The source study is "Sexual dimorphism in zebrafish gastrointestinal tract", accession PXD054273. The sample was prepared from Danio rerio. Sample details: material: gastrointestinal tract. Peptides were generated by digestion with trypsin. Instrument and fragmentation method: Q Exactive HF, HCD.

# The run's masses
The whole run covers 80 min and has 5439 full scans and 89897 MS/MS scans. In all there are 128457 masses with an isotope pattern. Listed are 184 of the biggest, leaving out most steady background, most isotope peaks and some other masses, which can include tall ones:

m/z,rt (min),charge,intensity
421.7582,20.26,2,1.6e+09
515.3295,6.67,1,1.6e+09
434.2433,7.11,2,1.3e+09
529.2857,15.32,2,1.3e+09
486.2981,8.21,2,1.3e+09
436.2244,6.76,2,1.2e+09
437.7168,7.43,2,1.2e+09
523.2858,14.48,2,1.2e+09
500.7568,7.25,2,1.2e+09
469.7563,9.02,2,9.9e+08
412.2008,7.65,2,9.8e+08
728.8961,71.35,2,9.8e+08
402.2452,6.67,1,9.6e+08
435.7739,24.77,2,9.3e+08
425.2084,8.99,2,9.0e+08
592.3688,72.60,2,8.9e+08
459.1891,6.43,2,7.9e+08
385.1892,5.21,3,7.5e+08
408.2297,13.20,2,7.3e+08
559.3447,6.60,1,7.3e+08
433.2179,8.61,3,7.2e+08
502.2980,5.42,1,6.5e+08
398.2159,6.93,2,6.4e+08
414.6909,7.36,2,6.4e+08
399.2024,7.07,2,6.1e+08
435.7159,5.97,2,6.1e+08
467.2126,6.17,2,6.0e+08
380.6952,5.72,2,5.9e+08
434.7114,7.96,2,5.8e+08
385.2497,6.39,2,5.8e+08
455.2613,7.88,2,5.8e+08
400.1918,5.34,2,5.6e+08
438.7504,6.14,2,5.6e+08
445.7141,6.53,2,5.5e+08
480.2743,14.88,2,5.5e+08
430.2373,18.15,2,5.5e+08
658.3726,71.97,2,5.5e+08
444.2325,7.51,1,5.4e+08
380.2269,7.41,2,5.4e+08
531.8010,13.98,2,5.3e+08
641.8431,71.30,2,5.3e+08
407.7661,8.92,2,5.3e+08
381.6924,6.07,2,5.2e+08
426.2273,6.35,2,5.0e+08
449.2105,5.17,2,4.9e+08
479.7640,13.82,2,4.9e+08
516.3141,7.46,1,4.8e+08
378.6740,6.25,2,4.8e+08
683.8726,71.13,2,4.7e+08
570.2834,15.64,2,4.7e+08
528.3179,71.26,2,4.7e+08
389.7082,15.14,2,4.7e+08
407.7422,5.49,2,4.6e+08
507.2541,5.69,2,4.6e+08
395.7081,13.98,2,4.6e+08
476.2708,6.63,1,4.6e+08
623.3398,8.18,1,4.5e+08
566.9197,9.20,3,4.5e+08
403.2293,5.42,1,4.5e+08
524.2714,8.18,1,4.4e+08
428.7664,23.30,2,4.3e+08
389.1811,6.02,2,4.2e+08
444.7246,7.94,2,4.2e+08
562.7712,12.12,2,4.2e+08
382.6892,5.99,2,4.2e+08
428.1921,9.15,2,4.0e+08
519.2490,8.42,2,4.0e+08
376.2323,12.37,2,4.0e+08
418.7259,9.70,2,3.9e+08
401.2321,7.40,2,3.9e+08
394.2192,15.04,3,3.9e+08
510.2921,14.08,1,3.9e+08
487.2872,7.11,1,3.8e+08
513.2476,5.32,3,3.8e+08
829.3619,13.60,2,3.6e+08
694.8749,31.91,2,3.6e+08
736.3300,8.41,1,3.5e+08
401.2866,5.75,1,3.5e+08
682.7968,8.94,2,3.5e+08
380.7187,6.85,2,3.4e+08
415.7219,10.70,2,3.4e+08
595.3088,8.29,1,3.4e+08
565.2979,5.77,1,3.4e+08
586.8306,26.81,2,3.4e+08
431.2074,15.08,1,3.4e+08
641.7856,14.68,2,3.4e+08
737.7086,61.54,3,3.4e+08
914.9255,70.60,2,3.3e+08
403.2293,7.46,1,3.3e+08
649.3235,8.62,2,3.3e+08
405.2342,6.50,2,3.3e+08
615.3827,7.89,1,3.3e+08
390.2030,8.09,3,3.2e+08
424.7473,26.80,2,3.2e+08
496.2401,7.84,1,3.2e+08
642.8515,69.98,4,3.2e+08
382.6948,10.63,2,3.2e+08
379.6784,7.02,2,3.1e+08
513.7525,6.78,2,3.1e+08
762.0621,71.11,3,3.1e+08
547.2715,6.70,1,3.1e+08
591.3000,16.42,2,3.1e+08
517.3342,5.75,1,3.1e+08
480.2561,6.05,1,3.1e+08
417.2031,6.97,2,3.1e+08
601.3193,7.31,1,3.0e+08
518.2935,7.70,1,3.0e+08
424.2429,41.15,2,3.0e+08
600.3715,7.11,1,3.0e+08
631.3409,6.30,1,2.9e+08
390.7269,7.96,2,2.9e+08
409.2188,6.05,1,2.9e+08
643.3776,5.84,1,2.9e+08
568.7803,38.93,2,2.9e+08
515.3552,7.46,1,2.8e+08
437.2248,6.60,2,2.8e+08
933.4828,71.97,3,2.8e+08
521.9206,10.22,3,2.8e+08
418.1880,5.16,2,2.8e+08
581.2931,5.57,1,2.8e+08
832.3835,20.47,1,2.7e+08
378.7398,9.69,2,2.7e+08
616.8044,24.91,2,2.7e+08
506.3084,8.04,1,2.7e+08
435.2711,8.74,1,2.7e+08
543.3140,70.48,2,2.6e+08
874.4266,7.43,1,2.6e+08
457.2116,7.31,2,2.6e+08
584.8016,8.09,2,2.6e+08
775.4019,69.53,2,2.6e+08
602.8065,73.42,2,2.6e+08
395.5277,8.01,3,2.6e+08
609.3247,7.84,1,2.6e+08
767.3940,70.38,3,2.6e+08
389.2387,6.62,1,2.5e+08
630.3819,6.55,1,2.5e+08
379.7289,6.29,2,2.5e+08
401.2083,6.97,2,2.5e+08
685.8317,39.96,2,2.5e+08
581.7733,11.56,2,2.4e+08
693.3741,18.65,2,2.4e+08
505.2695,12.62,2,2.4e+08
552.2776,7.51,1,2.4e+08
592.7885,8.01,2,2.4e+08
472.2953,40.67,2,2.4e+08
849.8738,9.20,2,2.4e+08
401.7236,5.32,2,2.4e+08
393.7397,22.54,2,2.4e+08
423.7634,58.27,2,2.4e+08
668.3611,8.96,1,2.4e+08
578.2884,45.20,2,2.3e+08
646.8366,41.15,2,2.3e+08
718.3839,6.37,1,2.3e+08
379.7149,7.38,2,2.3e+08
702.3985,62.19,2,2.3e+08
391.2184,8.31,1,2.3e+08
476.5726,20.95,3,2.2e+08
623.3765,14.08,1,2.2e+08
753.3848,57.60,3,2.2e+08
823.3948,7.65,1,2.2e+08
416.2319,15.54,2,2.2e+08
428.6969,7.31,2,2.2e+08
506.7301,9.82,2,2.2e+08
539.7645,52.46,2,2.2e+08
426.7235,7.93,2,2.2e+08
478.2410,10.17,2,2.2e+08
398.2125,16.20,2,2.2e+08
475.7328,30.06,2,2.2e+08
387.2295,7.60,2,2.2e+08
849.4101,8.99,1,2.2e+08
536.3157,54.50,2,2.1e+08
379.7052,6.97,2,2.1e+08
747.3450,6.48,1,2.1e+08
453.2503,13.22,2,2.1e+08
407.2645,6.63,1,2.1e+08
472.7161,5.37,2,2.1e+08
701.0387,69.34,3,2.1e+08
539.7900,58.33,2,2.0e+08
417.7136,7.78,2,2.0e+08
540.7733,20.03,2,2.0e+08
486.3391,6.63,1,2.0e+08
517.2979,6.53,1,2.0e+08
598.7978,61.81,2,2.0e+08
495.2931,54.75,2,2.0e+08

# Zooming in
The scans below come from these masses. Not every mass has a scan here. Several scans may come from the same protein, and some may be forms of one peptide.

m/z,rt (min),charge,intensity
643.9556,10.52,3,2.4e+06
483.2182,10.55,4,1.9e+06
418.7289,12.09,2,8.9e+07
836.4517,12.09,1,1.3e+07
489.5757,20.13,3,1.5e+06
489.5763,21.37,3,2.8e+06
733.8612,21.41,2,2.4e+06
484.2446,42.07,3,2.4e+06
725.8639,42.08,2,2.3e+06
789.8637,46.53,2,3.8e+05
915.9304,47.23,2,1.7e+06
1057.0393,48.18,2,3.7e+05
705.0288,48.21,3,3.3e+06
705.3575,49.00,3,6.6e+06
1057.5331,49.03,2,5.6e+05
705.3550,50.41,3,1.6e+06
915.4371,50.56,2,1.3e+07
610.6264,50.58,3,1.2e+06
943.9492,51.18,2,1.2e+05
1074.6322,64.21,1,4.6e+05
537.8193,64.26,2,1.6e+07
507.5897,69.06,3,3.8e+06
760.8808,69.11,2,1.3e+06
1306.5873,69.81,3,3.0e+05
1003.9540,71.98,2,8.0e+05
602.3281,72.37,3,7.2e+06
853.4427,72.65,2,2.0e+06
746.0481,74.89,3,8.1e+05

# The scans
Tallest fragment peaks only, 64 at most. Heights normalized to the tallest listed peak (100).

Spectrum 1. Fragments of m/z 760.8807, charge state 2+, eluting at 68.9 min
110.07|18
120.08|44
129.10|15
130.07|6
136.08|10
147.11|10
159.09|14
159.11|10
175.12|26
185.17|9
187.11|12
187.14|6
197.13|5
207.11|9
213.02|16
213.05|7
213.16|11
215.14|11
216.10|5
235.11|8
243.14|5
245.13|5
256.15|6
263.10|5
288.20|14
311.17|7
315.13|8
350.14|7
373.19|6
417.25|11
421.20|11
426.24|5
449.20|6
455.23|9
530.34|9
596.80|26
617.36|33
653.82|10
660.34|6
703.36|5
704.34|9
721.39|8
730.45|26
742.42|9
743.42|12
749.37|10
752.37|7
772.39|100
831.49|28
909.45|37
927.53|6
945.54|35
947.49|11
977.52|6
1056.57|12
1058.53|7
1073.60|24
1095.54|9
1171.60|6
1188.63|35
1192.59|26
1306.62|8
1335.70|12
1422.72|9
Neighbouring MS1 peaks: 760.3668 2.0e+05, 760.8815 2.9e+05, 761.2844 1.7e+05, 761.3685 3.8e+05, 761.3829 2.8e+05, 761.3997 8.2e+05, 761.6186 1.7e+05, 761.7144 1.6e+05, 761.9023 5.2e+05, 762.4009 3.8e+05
Annotated peaks:
  175.12 y1 +R
  772.39 y5
  909.45 y6 +H
  455.23 y6^2
  1095.54 y7 +W
  1192.59 y8 +P
  596.80 y8^2
  1306.62 y9 +N
  653.82 y9^2
  704.34 y10^2 +T
  215.14 b2 +LT
  426.24 b4 +NP
  749.37 b6 +WH
  197.13 b2-H2O
  311.17 b3-H2O
  187.14 a2
  752.37 precursor-NH3^2
  421.20 int. PWH
  110.07 immonium H
  159.09 immonium W
Peptide call: LTNPWHPWWQR
Certainty: very strong
Source protein: Alpha-amylase (amy2al2, Q6DHR7)

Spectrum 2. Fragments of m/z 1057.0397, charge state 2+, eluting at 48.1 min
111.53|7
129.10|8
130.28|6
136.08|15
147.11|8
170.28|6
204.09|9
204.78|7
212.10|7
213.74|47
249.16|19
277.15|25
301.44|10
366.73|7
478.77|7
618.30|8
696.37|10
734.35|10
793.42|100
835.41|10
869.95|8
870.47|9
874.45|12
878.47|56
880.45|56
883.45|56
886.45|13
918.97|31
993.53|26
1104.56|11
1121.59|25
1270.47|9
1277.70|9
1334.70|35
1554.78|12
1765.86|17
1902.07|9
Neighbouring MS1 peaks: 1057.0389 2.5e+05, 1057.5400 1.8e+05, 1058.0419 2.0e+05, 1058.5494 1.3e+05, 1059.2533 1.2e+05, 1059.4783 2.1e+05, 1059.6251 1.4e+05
Annotated peaks:
  147.11 y1 +K
  696.37 y6
  793.42 y7 +P
  880.45 y8 +S
  993.53 y9 +I
  1121.59 y10 +Q
  1277.70 y12 +GV
  1334.70 y13 +G
  1554.78 y15 +GY
  1765.86 y17 +PN
  883.45 y17^2
  918.97 y18^2 +A
  277.15 b2 +YL
  129.10 y1-H2O
  1104.56 y10-NH3
  874.45 y17-H2O^2
  249.16 a2
  212.10 int. PN
  136.08 immonium Y
Peptide call: YLAPNGYGGVQISPPSEHVK
Certainty: very strong
Source protein: Alpha-amylase (amy2al2, Q6DHR7)

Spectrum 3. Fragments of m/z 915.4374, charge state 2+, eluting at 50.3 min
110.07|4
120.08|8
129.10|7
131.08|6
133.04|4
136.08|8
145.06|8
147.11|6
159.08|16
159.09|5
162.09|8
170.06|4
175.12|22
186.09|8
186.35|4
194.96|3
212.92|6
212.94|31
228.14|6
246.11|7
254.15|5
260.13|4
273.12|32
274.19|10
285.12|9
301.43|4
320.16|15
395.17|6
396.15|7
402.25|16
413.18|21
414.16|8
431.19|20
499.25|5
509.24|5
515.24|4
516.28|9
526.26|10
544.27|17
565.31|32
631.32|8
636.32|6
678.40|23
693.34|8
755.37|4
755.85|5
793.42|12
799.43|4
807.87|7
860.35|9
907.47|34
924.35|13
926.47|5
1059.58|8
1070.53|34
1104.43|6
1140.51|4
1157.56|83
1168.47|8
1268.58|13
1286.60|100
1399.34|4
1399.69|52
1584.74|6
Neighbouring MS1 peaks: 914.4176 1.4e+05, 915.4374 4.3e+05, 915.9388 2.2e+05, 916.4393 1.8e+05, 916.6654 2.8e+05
Annotated peaks:
  175.12 y1 +R
  274.19 y2 +V
  402.25 y3 +Q
  565.31 y4 +Y
  678.40 y5 +I
  793.42 y6 +D
  907.47 y7 +N
  1070.53 y8 +Y
  1157.56 y9 +S
  1286.60 y10 +E
  1399.69 y11 +I
  159.08 b2 +SA
  246.11 b3 +S
  431.19 b5 +GQ
  544.27 b6 +I
  755.37 y12-H2O^2
  285.12 b4-H2O
  413.18 b5-H2O
  414.16 b5-NH3
  526.26 b6-H2O
  131.08 a2
  516.28 a6
  145.06 int. SG
  186.09 int. GQ
  228.14 int. QV
  273.12 int. SGQ
  136.08 immonium Y
Peptide call: SASGQIESYNDIYQVR
Certainty: very strong
Source protein: Alpha-amylase (amy2al2, Q6DHR7)

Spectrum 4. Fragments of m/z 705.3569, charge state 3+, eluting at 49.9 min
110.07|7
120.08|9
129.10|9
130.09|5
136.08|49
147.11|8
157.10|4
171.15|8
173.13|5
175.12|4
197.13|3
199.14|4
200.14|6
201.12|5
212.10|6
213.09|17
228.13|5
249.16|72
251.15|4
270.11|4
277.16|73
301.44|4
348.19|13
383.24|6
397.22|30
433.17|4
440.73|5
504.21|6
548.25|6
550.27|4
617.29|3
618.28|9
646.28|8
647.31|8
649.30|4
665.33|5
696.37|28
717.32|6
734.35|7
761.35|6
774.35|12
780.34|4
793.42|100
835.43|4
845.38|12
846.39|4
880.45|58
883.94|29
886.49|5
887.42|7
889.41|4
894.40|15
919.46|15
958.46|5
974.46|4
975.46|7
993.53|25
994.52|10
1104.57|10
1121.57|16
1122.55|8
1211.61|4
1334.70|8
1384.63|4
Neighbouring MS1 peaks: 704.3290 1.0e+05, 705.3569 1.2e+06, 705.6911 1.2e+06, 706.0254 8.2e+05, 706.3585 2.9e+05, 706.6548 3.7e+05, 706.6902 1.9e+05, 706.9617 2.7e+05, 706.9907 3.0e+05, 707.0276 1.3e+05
Against scan 2, this peptide measures about 0.98 Da heavier. Recurring here: that scan's b2, y1, y6, y7, y8, y9 and y13. Moved by the same mass, divided by the ion's charge: that scan's y17^2 to 883.94, y18^2 to 919.46.
Annotated peaks:
  147.11 y1 +K
  383.24 y3 +HV
  696.37 y6 +PSE
  793.42 y7 +P
  397.22 y7^2
  880.45 y8 +S
  440.73 y8^2
  993.53 y9 +I
  1334.70 y13
  883.94 y17^2
  919.46 y18^2 +A
  277.16 b2 +YL
  348.19 b3 +A
  617.29 b6 +PN(+0.98)G
  780.34 b7 +Y
  894.40 b9 +GG
  129.10 y1-H2O
  130.09 y1-NH3
  1104.57 y10-NH3
  975.46 b10-H2O
  249.16 a2
  157.10 int. GV
  173.13 int. IS-CO
  200.14 int. VQ-CO
  201.12 int. IS
  213.09 int. PN(+0.98)
  228.13 int. VQ
  270.11 int. PN(+0.98)G
  433.17 int. PN(+0.98)GY
  548.25 int. PPSEH
  550.27 int. PSEHV
  110.07 immonium H
  136.08 immonium Y
Peptide call: YLAPN(+0.98)GYGGVQISPPSEHVK
Certainty: strong
Source protein: Alpha-amylase (amy2al2, Q6DHR7)

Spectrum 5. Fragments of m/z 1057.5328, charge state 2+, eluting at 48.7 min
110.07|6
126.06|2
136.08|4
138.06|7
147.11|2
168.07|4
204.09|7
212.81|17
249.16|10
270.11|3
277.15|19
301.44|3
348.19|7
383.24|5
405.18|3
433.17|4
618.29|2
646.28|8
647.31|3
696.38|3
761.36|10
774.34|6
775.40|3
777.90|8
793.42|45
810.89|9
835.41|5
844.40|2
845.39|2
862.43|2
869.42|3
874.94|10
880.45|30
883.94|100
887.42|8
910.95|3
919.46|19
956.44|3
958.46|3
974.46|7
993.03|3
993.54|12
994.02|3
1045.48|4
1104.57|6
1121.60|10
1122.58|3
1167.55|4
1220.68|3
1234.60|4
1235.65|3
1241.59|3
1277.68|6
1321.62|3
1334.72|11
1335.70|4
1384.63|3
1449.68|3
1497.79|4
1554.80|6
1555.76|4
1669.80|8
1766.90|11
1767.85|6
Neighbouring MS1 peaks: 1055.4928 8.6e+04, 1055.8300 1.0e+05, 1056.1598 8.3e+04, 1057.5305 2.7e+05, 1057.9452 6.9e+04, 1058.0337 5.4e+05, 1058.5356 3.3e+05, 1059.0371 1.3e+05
The same neutral mass as scan 4, at another charge. Shared peaks include scan 4's y3, y6, y7, y8, y9, y13, y17^2 and y18^2.
Annotated peaks:
  147.11 y1 +K
  383.24 y3 +HV
  696.38 y6 +PSE
  793.42 y7 +P
  880.45 y8 +S
  993.54 y9 +I
  1121.60 y10 +Q
  1220.68 y11 +V
  1277.68 y12 +G
  1334.72 y13 +G
  1497.79 y14 +Y
  1554.80 y15 +G
  777.90 y15^2
  1669.80 y16 +N(+0.98)
  835.41 y16^2
  1766.90 y17 +P
  883.94 y17^2
  919.46 y18^2 +A
  277.15 b2 +YL
  348.19 b3 +A
  1234.60 b12
  1321.62 b13 +S
  775.40 y7-H2O
  862.43 y8-H2O
  1104.57 y10-NH3
  874.94 y17-H2O^2
  910.95 y18-NH3^2
  249.16 a2
  270.11 int. PN(+0.98)G
  433.17 int. PN(+0.98)GY
  110.07 immonium H
  136.08 immonium Y
Peptide call: YLAPN(+0.98)GYGGVQISPPSEHVK
Certainty: very strong
Source protein: Alpha-amylase (amy2al2, Q6DHR7)

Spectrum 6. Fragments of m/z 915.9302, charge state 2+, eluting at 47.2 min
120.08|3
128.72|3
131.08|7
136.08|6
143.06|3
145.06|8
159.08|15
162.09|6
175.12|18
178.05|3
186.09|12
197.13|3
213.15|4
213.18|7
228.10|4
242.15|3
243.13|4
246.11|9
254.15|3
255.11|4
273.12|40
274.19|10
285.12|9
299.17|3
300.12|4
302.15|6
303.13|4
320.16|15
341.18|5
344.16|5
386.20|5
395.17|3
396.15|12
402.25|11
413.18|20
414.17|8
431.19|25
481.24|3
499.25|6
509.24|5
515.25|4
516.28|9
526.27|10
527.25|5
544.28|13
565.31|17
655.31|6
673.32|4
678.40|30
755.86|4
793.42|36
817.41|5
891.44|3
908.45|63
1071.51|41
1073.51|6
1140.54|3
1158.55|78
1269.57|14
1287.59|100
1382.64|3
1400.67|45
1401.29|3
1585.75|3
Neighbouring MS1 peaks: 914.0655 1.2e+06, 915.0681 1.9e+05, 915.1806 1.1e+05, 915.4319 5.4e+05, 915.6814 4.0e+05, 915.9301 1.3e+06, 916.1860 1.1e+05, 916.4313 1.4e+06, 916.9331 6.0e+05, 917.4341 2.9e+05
Relative to scan 3, the neutral mass is about 0.99 Da heavier. Recurring here: scan 3's b5, b6, y1, y2, y3, y4, y5 and y6. Moved by the same mass: scan 3's y7 to 908.45, y8 to 1071.51, y9 to 1158.55, y10 to 1287.59, y11 to 1400.67.
Annotated peaks:
  175.12 y1 +R
  274.19 y2 +V
  402.25 y3 +Q
  565.31 y4 +Y
  678.40 y5 +I
  793.42 y6 +D
  908.45 y7 +N(+0.98)
  1071.51 y8 +Y
  1158.55 y9 +S
  1287.59 y10 +E
  1400.67 y11 +I
  1585.75 y13 +GQ
  159.08 b2 +SA
  246.11 b3 +S
  303.13 b4 +G
  431.19 b5 +Q
  544.28 b6 +I
  673.32 b7 +E
  1140.54 y9-H2O
  1269.57 y10-H2O
  755.86 y12-H2O^2
  228.10 b3-H2O
  285.12 b4-H2O
  413.18 b5-H2O
  414.17 b5-NH3
  526.27 b6-H2O
  527.25 b6-NH3
  655.31 b7-H2O
  131.08 a2
  516.28 a6
  145.06 int. SG
  186.09 int. GQ
  242.15 int. QI
  243.13 int. IE
  255.11 int. SGQ-H2O
  273.12 int. SGQ
  299.17 int. GQI
  344.16 int. ASGQ
  386.20 int. SGQI
  136.08 immonium Y
Peptide call: SASGQIESYN(+0.98)DIYQVR
Certainty: very strong
Source protein: Alpha-amylase (amy2al2, Q6DHR7)

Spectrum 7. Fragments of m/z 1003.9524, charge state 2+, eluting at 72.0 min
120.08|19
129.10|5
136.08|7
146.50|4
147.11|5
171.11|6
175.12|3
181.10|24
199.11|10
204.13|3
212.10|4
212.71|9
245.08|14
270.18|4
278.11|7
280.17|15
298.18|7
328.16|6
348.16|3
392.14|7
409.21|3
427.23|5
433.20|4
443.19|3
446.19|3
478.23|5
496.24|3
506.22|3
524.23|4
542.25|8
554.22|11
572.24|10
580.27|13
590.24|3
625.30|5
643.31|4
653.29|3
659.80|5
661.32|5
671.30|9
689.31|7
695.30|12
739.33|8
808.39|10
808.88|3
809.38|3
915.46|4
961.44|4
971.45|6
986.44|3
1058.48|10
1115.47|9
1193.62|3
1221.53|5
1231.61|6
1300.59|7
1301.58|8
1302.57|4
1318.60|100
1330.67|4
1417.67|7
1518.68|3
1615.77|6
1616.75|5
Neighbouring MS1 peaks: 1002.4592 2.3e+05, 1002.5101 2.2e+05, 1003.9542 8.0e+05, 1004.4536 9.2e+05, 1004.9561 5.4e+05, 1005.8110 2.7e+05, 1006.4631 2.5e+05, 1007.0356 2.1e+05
Annotated peaks:
  147.11 y1 +K
  204.13 y2 +G
  433.20 y4 +ND
  580.27 y5 +F
  695.30 y6 +D
  808.39 y7 +L
  971.45 y8 +Y
  1058.48 y9 +S
  1221.53 y10 +Y
  1318.60 y11 +P
  659.80 y11^2
  1417.67 y12 +V
  1615.77 y14 +PT
  245.08 b2 +ED
  392.14 b3 +F
  590.24 b5 +PT
  689.31 b6 +V
  129.10 y1-H2O
  1300.59 y11-H2O
  1301.58 y11-NH3
  572.24 b5-H2O
  671.30 b6-H2O
  661.32 a6
  171.11 int. PT-CO
  181.10 int. PT-H2O
  199.11 int. PT
  280.17 int. PTV-H2O
  298.18 int. PTV
  348.16 int. PYS
  739.33 int. PYSYLD
  120.08 immonium F
  136.08 immonium Y
Peptide call: EDFPTVPYSYLDFNDGK
Certainty: very strong
Source protein: Alpha-amylase (amy2al2, Q6DHR7)

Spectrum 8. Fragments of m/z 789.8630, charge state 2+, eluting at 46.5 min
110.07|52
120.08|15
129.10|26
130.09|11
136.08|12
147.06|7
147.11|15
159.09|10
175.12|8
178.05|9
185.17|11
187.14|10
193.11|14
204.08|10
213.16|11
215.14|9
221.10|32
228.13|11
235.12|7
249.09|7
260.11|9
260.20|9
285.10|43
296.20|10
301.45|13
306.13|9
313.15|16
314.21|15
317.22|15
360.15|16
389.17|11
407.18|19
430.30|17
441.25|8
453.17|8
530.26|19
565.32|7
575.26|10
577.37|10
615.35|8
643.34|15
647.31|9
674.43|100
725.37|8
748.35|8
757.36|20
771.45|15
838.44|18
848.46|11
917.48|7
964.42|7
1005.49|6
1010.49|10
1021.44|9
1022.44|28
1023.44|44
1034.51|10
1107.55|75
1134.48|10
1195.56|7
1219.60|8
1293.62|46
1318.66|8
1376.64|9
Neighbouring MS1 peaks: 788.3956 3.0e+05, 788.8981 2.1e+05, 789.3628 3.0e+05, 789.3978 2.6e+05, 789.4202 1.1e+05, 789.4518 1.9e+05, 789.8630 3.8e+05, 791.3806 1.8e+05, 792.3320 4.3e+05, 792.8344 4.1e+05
Annotated peaks:
  175.12 y1 +R
  838.44 y7
  1010.49 y9 +GD
  1107.55 y10 +P
  1293.62 y11 +W
  647.31 y11^2
  285.10 b2 +HM(+15.99)
  221.10 b2-CH4SO
  407.18 b3-CH4SO
  453.17 b3-H2O
  757.36 precursor-CH4SO^2
  110.07 immonium H
  136.08 immonium Y
  159.09 immonium W
Peptide call: HM(+15.99)WPGDLSNVYSR selected as M+1
Certainty: moderate
Source protein: Alpha-amylase (amy2al2, Q6DHR7), if the peptide is right

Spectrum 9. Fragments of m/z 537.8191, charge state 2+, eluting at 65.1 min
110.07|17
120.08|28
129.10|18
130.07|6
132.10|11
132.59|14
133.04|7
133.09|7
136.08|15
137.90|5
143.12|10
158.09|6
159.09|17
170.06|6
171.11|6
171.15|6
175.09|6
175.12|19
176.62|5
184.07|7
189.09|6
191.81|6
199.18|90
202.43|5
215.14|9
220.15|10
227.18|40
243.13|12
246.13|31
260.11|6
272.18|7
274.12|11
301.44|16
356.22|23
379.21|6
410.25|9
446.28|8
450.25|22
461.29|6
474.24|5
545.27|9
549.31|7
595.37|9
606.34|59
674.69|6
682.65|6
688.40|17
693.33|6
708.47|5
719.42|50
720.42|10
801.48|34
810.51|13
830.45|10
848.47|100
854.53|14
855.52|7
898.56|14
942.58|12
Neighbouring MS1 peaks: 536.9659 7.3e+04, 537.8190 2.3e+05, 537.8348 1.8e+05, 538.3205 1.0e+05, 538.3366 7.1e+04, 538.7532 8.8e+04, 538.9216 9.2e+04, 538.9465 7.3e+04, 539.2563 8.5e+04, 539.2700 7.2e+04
Annotated peaks:
  175.12 y1 +R
  379.21 y3 +GF
  450.25 y4 +A
  549.31 y5 +V
  606.34 y6 +G
  719.42 y7 +L
  848.47 y8 +E
  227.18 b2 +LI
  356.22 b3 +E
  158.09 y1-NH3
  830.45 y8-H2O
  199.18 a2
  143.12 int. LG-CO
  171.11 int. LG
  215.14 int. IE-CO
  243.13 int. IE
  120.08 immonium F
Peptide call: LIELGVAGFR
Certainty: very strong
Source protein: Alpha-amylase (amy2al2, Q6DHR7)

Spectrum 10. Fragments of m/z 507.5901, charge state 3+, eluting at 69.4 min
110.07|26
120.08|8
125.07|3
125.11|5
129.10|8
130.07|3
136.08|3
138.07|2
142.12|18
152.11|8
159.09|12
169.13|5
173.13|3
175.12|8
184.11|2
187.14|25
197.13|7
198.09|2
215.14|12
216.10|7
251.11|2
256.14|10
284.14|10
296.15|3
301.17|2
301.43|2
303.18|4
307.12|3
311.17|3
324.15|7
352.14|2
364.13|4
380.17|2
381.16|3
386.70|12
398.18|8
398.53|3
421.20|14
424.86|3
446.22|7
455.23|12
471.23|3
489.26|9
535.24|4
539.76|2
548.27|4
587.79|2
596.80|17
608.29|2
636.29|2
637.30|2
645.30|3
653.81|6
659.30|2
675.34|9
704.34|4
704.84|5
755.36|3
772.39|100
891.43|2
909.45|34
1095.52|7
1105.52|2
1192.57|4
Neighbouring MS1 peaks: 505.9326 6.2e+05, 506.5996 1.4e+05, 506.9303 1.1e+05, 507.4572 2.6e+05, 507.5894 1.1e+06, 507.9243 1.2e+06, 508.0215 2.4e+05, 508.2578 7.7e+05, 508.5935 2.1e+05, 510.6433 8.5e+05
Same neutral mass as scan 1, at another charge. Shared peaks include scan 1's y5, y6, y6^2, y7, y8, y8^2, y9^2 and y10^2.
Annotated peaks:
  175.12 y1 +R
  303.18 y2 +Q
  489.26 y3 +W
  675.34 y4 +W
  772.39 y5 +P
  386.70 y5^2
  909.45 y6 +H
  455.23 y6^2
  1095.52 y7 +W
  548.27 y7^2
  1192.57 y8 +P
  596.80 y8^2
  653.81 y9^2 +N
  704.34 y10^2 +T
  215.14 b2 +LT
  755.36 y5-NH3
  539.76 y7-NH3^2
  645.30 y9-NH3^2
  197.13 b2-H2O
  311.17 b3-H2O
  187.14 a2
  198.09 int. TN-H2O
  216.10 int. TN
  256.14 int. PW-CO
  284.14 int. PW
  296.15 int. WH-CO
  324.15 int. WH
  398.18 int. NPW
  421.20 int. PWH
  535.24 int. NPWH
  110.07 immonium H
  159.09 immonium W
  704.84 y10^2 13C
Peptide call: LTNPWHPWWQR
Certainty: very strong
Source protein: Alpha-amylase (amy2al2, Q6DHR7)

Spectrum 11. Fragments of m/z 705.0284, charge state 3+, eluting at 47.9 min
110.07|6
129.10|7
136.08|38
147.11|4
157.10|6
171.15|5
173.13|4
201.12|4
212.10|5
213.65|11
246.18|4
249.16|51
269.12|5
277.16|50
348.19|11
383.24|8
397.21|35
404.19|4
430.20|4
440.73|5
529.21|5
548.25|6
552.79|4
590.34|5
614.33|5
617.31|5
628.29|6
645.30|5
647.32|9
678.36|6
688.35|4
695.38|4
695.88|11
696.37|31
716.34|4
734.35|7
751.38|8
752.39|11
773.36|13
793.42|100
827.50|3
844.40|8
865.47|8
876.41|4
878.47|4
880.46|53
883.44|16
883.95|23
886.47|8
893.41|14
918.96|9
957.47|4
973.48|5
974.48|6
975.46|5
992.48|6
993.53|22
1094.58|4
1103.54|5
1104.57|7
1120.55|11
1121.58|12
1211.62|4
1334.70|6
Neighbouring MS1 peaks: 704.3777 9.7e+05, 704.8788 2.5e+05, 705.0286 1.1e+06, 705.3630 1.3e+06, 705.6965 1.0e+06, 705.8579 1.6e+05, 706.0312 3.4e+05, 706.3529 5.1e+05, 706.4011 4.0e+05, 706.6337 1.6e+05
Same neutral mass as scan 2, in a different charge state and at about the same time. Recurring here: scan 2's y1, y6, y7, y8, y9, y13, y17^2 and y18^2.
Annotated peaks:
  147.11 y1 +K
  246.18 y2 +V
  383.24 y3 +H
  696.37 y6 +PSE
  793.42 y7 +P
  397.21 y7^2
  880.46 y8 +S
  440.73 y8^2
  993.53 y9 +I
  1334.70 y13
  883.44 y17^2
  918.96 y18^2 +A
  277.16 b2 +YL
  348.19 b3 +A
  893.41 b9
  992.48 b10 +V
  1120.55 b11 +Q
  129.10 y1-H2O
  678.36 y6-H2O
  1104.57 y10-NH3
  552.79 y10-NH3^2
  974.48 b10-H2O
  975.46 b10-NH3
  249.16 a2
  157.10 int. GV
  173.13 int. IS-CO
  201.12 int. IS
  212.10 int. PN
  269.12 int. PNG
  548.25 int. PPSEH
  647.32 int. PPSEHV
  110.07 immonium H
  136.08 immonium Y
  883.95 y17^2 13C
Peptide call: YLAPNGYGGVQISPPSEHVK
Certainty: very strong
Source protein: Alpha-amylase (amy2al2, Q6DHR7)

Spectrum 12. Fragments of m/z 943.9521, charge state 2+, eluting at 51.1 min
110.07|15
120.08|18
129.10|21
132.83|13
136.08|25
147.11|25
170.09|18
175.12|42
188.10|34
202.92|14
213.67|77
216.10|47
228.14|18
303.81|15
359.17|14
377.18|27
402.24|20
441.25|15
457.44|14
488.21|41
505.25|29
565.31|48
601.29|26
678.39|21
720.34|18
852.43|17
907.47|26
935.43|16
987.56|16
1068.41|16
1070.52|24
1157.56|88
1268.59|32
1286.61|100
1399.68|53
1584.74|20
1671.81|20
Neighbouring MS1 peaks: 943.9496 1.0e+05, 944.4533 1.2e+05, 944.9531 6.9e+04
Against scan 3, this peptide measures about 57.03 Da heavier. The peaks in common include that scan's y3, y4, y5, y7, y8, y9, y10 and y11. Shifted by that mass: that scan's b5 to 488.21, b6 to 601.29.
Annotated peaks:
  175.12 y1 +R
  402.24 y3 +QV
  565.31 y4 +Y
  678.39 y5 +I
  907.47 y7 +ND
  1070.52 y8 +Y
  1157.56 y9 +S
  1286.61 y10 +E
  1399.68 y11 +I
  1584.74 y13 +GQ
  1671.81 y14 +S
  216.10 b2 +(+57.02)-SA
  488.21 b5 +SGQ
  601.29 b6 +I
  1268.59 y10-H2O
  188.10 a2
  935.43 precursor-NH3^2
  228.14 int. QV
  136.08 immonium Y
Peptide call: (+57.02)-SASGQIESYNDIYQVR
Certainty: weak
Source protein: Alpha-amylase (amy2al2, Q6DHR7), if the peptide is right

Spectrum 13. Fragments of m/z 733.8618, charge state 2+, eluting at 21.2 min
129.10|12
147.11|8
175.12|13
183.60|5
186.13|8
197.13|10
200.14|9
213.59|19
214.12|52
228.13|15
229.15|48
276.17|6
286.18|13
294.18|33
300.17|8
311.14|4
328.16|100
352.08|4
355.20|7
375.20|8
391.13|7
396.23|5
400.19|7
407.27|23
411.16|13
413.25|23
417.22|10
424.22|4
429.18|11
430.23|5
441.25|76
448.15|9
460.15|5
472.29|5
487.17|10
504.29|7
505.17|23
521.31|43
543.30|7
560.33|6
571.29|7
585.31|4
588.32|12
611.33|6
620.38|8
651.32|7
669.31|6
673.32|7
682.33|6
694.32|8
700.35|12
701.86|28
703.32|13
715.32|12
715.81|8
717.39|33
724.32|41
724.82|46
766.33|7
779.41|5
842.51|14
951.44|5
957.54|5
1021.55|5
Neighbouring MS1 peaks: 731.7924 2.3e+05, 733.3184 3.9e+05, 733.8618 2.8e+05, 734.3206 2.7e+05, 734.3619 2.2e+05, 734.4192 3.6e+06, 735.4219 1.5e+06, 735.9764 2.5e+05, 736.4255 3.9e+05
Annotated peaks:
  175.12 y1 +R
  276.17 y2 +T
  651.32 y5 +DM(+15.99)I
  779.41 y6 +K
  1021.55 y8 +EL
  472.29 y4-CH4SO
  400.19 b8-NH3^2
Peptide call: SGTEAELKDM(+15.99)ITR
Certainty: strong
Source protein: Alpha-amylase (amy2al2, Q6DHR7)

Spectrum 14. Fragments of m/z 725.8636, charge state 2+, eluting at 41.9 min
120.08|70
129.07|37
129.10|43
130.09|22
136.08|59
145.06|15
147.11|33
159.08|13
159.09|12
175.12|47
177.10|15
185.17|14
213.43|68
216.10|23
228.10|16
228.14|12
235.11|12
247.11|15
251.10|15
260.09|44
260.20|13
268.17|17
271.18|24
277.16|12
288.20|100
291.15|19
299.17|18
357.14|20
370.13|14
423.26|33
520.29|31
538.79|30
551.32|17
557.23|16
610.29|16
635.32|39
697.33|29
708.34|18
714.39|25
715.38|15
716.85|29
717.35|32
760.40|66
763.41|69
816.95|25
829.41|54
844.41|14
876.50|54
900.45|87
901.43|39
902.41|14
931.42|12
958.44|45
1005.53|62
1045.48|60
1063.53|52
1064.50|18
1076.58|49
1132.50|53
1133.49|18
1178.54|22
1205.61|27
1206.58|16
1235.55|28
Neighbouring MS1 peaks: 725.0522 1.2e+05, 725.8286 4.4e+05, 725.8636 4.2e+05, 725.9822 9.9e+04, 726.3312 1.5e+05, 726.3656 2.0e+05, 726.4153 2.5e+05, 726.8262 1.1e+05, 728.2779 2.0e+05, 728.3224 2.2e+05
Relative to scan 13, this peptide measures about 16.00 Da lighter. The peaks in common include that scan's y1. Moved by the same mass: that scan's y5 to 635.32, y6 to 763.41, y8 to 1005.53.
Annotated peaks:
  175.12 y1 +R
  520.29 y4 +MIT
  635.32 y5 +D
  763.41 y6 +K
  876.50 y7 +L
  1005.53 y8 +E
  1076.58 y9 +A
  538.79 y9^2
  1205.61 y10 +E
  145.06 b2 +SG
  228.10 b3-H2O
  357.14 b4-H2O
  557.23 b6-H2O
  716.85 precursor-H2O^2
  717.35 precursor-NH3^2
Peptide call: SGTEAELKDMITR
Certainty: very strong
Source protein: Alpha-amylase (amy2al2, Q6DHR7)

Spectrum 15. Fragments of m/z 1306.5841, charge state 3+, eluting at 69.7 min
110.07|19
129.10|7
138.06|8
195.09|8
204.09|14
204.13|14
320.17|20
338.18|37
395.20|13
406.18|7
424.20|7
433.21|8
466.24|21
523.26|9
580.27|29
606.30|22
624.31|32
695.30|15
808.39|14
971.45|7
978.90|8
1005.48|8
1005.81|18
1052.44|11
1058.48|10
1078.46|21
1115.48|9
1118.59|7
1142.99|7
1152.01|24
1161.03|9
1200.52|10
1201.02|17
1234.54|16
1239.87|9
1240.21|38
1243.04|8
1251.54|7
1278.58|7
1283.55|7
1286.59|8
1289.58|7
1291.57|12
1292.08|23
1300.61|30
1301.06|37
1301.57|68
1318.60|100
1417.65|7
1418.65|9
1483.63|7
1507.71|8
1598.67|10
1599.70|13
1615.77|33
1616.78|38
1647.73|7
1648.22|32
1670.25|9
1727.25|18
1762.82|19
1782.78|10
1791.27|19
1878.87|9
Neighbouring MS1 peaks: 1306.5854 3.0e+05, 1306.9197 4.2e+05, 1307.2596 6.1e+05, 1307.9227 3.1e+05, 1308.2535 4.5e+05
Compared with scan 7, the neutral mass is about 1910.84 Da heavier. Recurring here: that scan's y4, y5, y6, y8, y9, y11, y12 and y14.
Annotated peaks:
  204.13 y2 +GK
  433.21 y4 +ND
  580.27 y5 +F
  695.30 y6 +D
  971.45 y8 +YL
  1058.48 y9 +S
  1318.60 y11 +PY
  1417.65 y12 +V
  1615.77 y14 +PT
  1762.82 y15 +F
  1647.73 y29^2
  338.18 b3 +SIH
  395.20 b4 +G
  466.24 b5 +A
  523.26 b6 +G
  624.31 b7 +T
  808.39 b9 +PS
  1483.63 b15
  1598.67 b16 +D
  1078.46 b21^2
  1152.01 b22^2 +F
  1200.52 b23^2 +P
  129.10 y1-H2O
  1301.57 y11-NH3
  320.17 b3-H2O
  606.30 b7-H2O
  1142.99 b22-H2O^2
  1791.27 b33-H2O^2
  195.09 int. HG
  110.07 immonium H
  1201.02 b23^2 13C
  1418.65 y12 13C
  1616.78 y14 13C
Peptide call: SIHGAGTPSSC(+57.02)GSHFDANKEDFPTVPYSYLDFNDGK
Certainty: very strong
Source protein: Alpha-amylase (amy2al2, Q6DHR7)

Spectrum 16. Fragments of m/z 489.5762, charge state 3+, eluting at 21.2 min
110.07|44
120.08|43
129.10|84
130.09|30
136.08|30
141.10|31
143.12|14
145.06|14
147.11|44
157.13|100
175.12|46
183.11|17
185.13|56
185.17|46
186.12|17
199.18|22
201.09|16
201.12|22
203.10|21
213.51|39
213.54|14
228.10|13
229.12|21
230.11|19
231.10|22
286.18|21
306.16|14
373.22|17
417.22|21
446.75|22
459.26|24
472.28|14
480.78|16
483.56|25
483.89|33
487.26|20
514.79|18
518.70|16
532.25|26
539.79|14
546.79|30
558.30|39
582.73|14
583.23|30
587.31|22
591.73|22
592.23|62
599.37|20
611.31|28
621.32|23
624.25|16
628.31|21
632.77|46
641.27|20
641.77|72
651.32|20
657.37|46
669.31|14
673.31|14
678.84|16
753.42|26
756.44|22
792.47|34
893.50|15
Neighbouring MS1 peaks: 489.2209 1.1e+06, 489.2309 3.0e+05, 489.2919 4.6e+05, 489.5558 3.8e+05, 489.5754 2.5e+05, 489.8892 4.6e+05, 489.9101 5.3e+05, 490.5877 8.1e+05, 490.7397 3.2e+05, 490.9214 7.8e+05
Against scan 14, this peptide measures about 15.99 Da heavier. The peaks in common include that scan's b2 and y1. Shifted by that mass, divided by the ion's charge: that scan's y5 to 651.32, y9^2 to 546.79.
Annotated peaks:
  175.12 y1 +R
  651.32 y5
  446.75 y7^2 +LK
  546.79 y9^2 +AE
  611.31 y10^2 +E
  145.06 b2 +SG
  186.12 y3-H2O^2
  587.31 y5-CH4SO
  514.79 y9-CH4SO^2
  228.10 b3-H2O
Peptide call: SGTEAELKDM(+15.99)ITR
Certainty: strong
Source protein: Alpha-amylase (amy2al2, Q6DHR7)

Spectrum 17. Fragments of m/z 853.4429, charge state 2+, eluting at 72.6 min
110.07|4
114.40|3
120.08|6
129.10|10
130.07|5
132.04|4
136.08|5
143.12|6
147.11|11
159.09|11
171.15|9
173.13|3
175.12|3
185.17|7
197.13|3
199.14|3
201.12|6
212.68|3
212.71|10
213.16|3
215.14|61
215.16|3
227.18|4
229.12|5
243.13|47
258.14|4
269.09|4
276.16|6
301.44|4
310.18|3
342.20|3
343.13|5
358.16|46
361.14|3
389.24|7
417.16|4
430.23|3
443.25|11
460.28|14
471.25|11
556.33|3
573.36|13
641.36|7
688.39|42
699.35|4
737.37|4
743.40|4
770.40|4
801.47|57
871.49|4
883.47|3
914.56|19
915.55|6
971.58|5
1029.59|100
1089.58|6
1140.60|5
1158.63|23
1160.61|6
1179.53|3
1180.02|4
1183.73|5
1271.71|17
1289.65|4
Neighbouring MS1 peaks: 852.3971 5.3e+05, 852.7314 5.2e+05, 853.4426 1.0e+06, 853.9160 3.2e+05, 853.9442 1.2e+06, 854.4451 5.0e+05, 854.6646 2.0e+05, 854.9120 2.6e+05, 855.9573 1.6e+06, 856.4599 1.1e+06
Annotated peaks:
  147.11 y1 +K
  276.16 y2 +E
  389.24 y3 +L
  460.28 y4 +A
  573.36 y5 +L
  688.39 y6 +D
  801.47 y7 +L
  914.56 y8 +L
  1029.59 y9 +D
  1158.63 y10 +E
  1271.71 y11 +L
  129.10 y1-H2O
  258.14 y2-H2O
  443.25 y4-NH3
  556.33 y5-NH3
  201.12 int. DL-CO
  215.14 int. LE-CO
  227.18 int. LL
  229.12 int. DL
  243.13 int. LE
  342.20 int. DLL
  358.16 int. LED
  471.25 int. LEDL
Peptide call: DC(+57.02)RLEDLLDLALEK selected as M+3
Certainty: very strong
Source protein: Alpha-amylase (amy2al2, Q6DHR7)

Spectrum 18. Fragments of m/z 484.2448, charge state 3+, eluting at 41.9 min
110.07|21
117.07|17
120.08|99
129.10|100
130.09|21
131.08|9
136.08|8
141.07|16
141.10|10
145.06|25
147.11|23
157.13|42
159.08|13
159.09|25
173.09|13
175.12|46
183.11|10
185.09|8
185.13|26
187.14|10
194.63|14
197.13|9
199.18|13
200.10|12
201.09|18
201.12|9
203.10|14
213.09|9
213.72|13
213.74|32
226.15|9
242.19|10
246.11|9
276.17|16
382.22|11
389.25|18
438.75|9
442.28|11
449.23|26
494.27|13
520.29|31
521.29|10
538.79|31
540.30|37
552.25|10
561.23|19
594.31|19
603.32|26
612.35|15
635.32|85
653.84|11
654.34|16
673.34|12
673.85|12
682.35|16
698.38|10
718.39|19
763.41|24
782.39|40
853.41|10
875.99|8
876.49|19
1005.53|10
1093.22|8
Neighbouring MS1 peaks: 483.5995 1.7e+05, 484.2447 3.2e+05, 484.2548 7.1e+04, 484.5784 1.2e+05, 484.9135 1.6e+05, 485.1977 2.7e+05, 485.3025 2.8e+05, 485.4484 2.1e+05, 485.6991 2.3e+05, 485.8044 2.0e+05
The same neutral mass as scan 14, at another charge and at about the same time. Shared peaks include scan 14's b2, y1, y4, y5, y6, y7, y8 and y9^2.
Annotated peaks:
  175.12 y1 +R
  276.17 y2 +T
  389.25 y3 +I
  520.29 y4 +M
  635.32 y5 +D
  763.41 y6 +K
  382.22 y6^2
  876.49 y7 +L
  438.75 y7^2
  1005.53 y8 +E
  538.79 y9^2 +A
  603.32 y10^2 +E
  653.84 y11^2 +T
  682.35 y12^2 +G
  145.06 b2 +SG
  246.11 b3 +T
  494.27 y8-H2O^2
  594.31 y10-H2O^2
  673.34 y12-H2O^2
  673.85 y12-NH3^2
  117.07 a2
  654.34 y11^2 13C
Peptide call: SGTEAELKDMITR
Certainty: very strong
Source protein: Alpha-amylase (amy2al2, Q6DHR7)

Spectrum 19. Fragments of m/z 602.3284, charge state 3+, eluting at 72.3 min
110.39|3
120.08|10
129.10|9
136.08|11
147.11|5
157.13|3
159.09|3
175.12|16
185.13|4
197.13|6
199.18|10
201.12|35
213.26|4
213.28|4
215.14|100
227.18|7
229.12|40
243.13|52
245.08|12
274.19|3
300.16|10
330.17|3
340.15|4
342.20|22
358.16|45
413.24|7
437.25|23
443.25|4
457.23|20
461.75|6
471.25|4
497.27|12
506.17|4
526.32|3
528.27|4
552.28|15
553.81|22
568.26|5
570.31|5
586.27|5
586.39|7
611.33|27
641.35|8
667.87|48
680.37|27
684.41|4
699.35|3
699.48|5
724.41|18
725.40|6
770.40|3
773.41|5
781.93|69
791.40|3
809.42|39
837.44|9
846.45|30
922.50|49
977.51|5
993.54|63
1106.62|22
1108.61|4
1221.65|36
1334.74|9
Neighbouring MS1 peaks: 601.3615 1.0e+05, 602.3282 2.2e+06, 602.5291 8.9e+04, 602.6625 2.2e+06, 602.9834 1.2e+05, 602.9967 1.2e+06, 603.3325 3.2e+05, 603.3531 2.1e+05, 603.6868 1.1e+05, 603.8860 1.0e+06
Annotated peaks:
  175.12 y1 +R
  274.19 y2 +V
  437.25 y3 +Y
  552.28 y4 +D
  680.37 y5 +K
  809.42 y6 +E
  922.50 y7 +L
  461.75 y7^2
  993.54 y8 +A
  497.27 y8^2
  1106.62 y9 +L
  553.81 y9^2
  1221.65 y10 +D
  611.33 y10^2
  1334.74 y11 +L
  667.87 y11^2
  724.41 y12^2 +L
  781.93 y13^2 +D
  846.45 y14^2 +E
  243.13 b2 +LE
  358.16 b3 +D
  471.25 b4 +L
  699.35 b6 +LD
  791.40 y6-H2O
  773.41 y13-NH3^2
  837.44 y14-H2O^2
  340.15 b3-H2O
  215.14 a2
  330.17 a3
  443.25 a4
  157.13 int. LA-CO
  185.13 int. LA
  199.18 int. LL-CO
  201.12 int. DL-CO
  227.18 int. LL
  229.12 int. DL
  245.08 int. ED
  300.16 int. DLA
  342.20 int. DLL
  413.24 int. LDLA
  457.23 int. DLLD
  136.08 immonium Y
Peptide call: LEDLLDLALEKDYVR
Certainty: very strong
Source protein: Alpha-amylase (amy2al2, Q6DHR7)

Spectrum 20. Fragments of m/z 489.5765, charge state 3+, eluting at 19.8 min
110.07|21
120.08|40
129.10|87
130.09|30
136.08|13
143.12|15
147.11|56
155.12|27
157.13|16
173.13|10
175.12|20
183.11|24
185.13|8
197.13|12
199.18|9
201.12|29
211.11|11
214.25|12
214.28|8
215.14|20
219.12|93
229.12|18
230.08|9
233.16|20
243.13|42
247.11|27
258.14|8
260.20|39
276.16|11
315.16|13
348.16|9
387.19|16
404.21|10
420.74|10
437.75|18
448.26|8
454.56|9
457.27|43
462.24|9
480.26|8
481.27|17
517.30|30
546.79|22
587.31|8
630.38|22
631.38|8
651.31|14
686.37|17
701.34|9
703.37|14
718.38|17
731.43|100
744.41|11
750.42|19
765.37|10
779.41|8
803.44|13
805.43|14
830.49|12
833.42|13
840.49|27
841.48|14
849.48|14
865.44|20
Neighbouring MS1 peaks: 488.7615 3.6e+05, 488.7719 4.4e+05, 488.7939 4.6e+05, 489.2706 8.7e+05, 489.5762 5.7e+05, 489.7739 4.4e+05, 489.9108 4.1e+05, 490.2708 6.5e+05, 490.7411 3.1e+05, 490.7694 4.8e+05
The same precursor as scan 16. The peaks in common include scan 16's y1, y5 and y9^2.
Annotated peaks:
  175.12 y1 +R
  651.31 y5
  779.41 y6 +K
  546.79 y9^2 +AEL
  587.31 y5-CH4SO
  437.75 y7-H2O^2
Peptide call: SGTEAELKDM(+15.99)ITR
Certainty: moderate
Source protein: Alpha-amylase (amy2al2, Q6DHR7), if the peptide is right

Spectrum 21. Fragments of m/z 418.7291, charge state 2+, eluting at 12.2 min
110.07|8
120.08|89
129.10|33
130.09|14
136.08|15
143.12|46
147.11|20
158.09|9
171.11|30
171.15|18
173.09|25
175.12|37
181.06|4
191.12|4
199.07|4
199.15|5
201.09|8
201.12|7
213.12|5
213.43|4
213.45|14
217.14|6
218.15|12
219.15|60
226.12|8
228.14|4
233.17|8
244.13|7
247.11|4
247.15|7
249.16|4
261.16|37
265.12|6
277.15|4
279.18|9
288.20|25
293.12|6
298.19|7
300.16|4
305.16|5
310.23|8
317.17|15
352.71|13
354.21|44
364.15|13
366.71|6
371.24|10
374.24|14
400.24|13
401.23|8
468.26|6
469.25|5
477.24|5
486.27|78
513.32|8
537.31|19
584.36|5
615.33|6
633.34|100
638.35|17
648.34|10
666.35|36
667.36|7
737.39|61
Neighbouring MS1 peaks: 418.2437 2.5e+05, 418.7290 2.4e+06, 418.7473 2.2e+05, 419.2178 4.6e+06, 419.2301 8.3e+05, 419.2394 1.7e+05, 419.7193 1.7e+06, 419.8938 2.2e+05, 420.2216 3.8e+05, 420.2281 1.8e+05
Annotated peaks:
  147.11 y1 +K
  261.16 y2 +N
  374.24 y3 +L
  537.31 y4 +Y
  666.35 y5 +E
  737.39 y6 +A
  171.11 b2 +VA
  300.16 b3 +E
  129.10 y1-H2O
  130.09 y1-NH3
  244.13 y2-NH3
  648.34 y5-H2O
  143.12 a2
  364.15 int. AEY
  136.08 immonium Y
Peptide call: VAEYLNK
Certainty: very strong
Source protein: Alpha-amylase (amy2al2, Q6DHR7)

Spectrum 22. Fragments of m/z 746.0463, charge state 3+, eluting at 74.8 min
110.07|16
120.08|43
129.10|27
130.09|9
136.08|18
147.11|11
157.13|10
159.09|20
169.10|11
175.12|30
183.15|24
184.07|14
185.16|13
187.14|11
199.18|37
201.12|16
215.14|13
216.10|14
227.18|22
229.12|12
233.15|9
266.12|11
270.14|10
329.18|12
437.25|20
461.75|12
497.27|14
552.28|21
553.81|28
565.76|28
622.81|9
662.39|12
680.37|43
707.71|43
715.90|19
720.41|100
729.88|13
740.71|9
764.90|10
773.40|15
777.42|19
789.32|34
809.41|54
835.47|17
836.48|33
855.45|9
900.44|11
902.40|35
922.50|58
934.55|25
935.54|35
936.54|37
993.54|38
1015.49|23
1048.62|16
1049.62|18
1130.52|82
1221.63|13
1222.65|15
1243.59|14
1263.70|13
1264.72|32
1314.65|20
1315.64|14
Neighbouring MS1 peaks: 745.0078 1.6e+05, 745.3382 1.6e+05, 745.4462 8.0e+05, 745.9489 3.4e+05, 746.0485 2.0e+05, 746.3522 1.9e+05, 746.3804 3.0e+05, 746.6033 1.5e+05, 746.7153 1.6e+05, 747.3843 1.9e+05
Relative to scan 19, this peptide measures about 431.15 Da heavier. Recurring here: that scan's y5, y6, y7, y7^2, y8, y8^2, y9^2 and y10. Moved by the same mass: that scan's b3 to 789.32 (b6 here), b4 to 902.40 (b7 here), b6 to 1130.52 (b9 here).
Annotated peaks:
  175.12 y1 +R
  437.25 y3 +YV
  552.28 y4 +D
  680.37 y5 +K
  809.41 y6 +E
  922.50 y7 +L
  461.75 y7^2
  993.54 y8 +A
  497.27 y8^2
  553.81 y9^2 +L
  1221.63 y10 +D
  707.71 y17^3
  789.32 b6
  902.40 b7 +L
  1015.49 b8 +L
  1130.52 b9 +D
  565.76 b9^2
  1243.59 b10 +L
  1314.65 b11 +A
  900.44 b15^2
  715.90 y12-NH3^2
  773.40 y13-NH3^2
  199.18 int. LL-CO
  201.12 int. DL-CO
  227.18 int. LL
  229.12 int. DL
  136.08 immonium Y
Peptide call: DC(+57.02)RLEDLLDLALEKDYVR
Certainty: very strong
Source protein: Alpha-amylase (amy2al2, Q6DHR7)

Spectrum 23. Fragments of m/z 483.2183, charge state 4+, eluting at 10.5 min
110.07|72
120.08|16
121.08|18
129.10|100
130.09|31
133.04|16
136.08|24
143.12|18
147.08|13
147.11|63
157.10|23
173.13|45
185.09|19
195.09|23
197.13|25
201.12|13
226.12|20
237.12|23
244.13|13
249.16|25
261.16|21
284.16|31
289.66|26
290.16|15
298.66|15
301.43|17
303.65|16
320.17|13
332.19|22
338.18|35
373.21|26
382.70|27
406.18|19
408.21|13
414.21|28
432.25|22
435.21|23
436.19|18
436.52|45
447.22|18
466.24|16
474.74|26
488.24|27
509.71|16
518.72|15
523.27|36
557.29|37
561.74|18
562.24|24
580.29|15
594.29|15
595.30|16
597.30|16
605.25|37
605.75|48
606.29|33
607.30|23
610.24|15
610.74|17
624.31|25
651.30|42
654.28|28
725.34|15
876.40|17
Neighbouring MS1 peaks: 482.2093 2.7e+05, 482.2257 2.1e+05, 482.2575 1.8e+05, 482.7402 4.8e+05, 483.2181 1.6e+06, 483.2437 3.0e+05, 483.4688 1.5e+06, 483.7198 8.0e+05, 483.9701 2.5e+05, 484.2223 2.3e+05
Against scan 15, this peptide measures about 1987.89 Da lighter. Recurring here: that scan's b3, b5, b6 and b7.
Annotated peaks:
  147.11 y1 +K
  261.16 y2 +N
  332.19 y3 +A
  447.22 y4 +D
  594.29 y5 +F
  561.74 y10^2
  605.25 y11^2 +S
  436.19 y12^3 +P
  201.12 b2 +SI
  338.18 b3 +H
  466.24 b5 +GA
  523.27 b6 +G
  624.31 b7 +T
  129.10 y1-H2O
  130.09 y1-NH3
  244.13 y2-NH3
  509.71 y9-NH3^2
  320.17 b3-H2O
  303.65 b7-H2O^2
  173.13 a2
  110.07 immonium H
  120.08 immonium F
  133.04 immonium C(cam)
  562.24 y10^2 13C
  605.75 y11^2 13C
Peptide call: SIHGAGTPSSC(+57.02)GSHFDANK
Certainty: very strong
Source protein: Alpha-amylase (amy2al2, Q6DHR7)

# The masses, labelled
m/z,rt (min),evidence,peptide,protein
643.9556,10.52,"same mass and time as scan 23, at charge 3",SIHGAGTPSSC(+57.02)GSHFDANK,amy2al2
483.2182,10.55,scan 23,SIHGAGTPSSC(+57.02)GSHFDANK,amy2al2
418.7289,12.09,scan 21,VAEYLNK,amy2al2
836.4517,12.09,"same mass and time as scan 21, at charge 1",VAEYLNK,amy2al2
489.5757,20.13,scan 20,SGTEAELKDM(+15.99)ITR (uncertain),"amy2al2, if the peptide is right"
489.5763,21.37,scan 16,SGTEAELKDM(+15.99)ITR,amy2al2
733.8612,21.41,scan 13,SGTEAELKDM(+15.99)ITR,amy2al2
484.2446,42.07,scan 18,SGTEAELKDMITR,amy2al2
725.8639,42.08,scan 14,SGTEAELKDMITR,amy2al2
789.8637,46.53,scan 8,HM(+15.99)WPGDLSNVYSR selected as M+1 (uncertain),"amy2al2, if the peptide is right"
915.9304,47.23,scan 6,SASGQIESYN(+0.98)DIYQVR,amy2al2
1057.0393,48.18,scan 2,YLAPNGYGGVQISPPSEHVK,amy2al2
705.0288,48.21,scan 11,YLAPNGYGGVQISPPSEHVK,amy2al2
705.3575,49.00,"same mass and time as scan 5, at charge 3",YLAPN(+0.98)GYGGVQISPPSEHVK,amy2al2
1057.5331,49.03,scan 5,YLAPN(+0.98)GYGGVQISPPSEHVK,amy2al2
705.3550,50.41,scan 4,YLAPN(+0.98)GYGGVQISPPSEHVK,amy2al2
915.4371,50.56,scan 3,SASGQIESYNDIYQVR,amy2al2
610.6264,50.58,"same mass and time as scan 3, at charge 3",SASGQIESYNDIYQVR,amy2al2
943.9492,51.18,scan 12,(+57.02)-SASGQIESYNDIYQVR (uncertain),"amy2al2, if the peptide is right"
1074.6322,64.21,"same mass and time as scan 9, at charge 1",LIELGVAGFR,amy2al2
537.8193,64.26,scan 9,LIELGVAGFR,amy2al2
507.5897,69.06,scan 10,LTNPWHPWWQR,amy2al2
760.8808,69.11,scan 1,LTNPWHPWWQR,amy2al2
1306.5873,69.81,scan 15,SIHGAGTPSSC(+57.02)GSHFDANKEDFPTVPYSYLDFNDGK,amy2al2
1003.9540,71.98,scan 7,EDFPTVPYSYLDFNDGK,amy2al2
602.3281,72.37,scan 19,LEDLLDLALEKDYVR,amy2al2
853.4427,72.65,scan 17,DC(+57.02)RLEDLLDLALEK selected as M+3,amy2al2
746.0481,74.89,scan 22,DC(+57.02)RLEDLLDLALEKDYVR,amy2al2

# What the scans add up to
- Scans 1, 2, 3, 4, 5, 6, 7, 9, 10, 11, 13, 14, 15, 16, 17, 18, 19, 21, 22 and 23: 12 peptides of Alpha-amylase (amy2al2, Q6DHR7). These scans cover residues 46-76, 88-100, 120-155, 158-191 and 194-210 of its 512 residues. Scans 8, 12 and 20 may belong here too.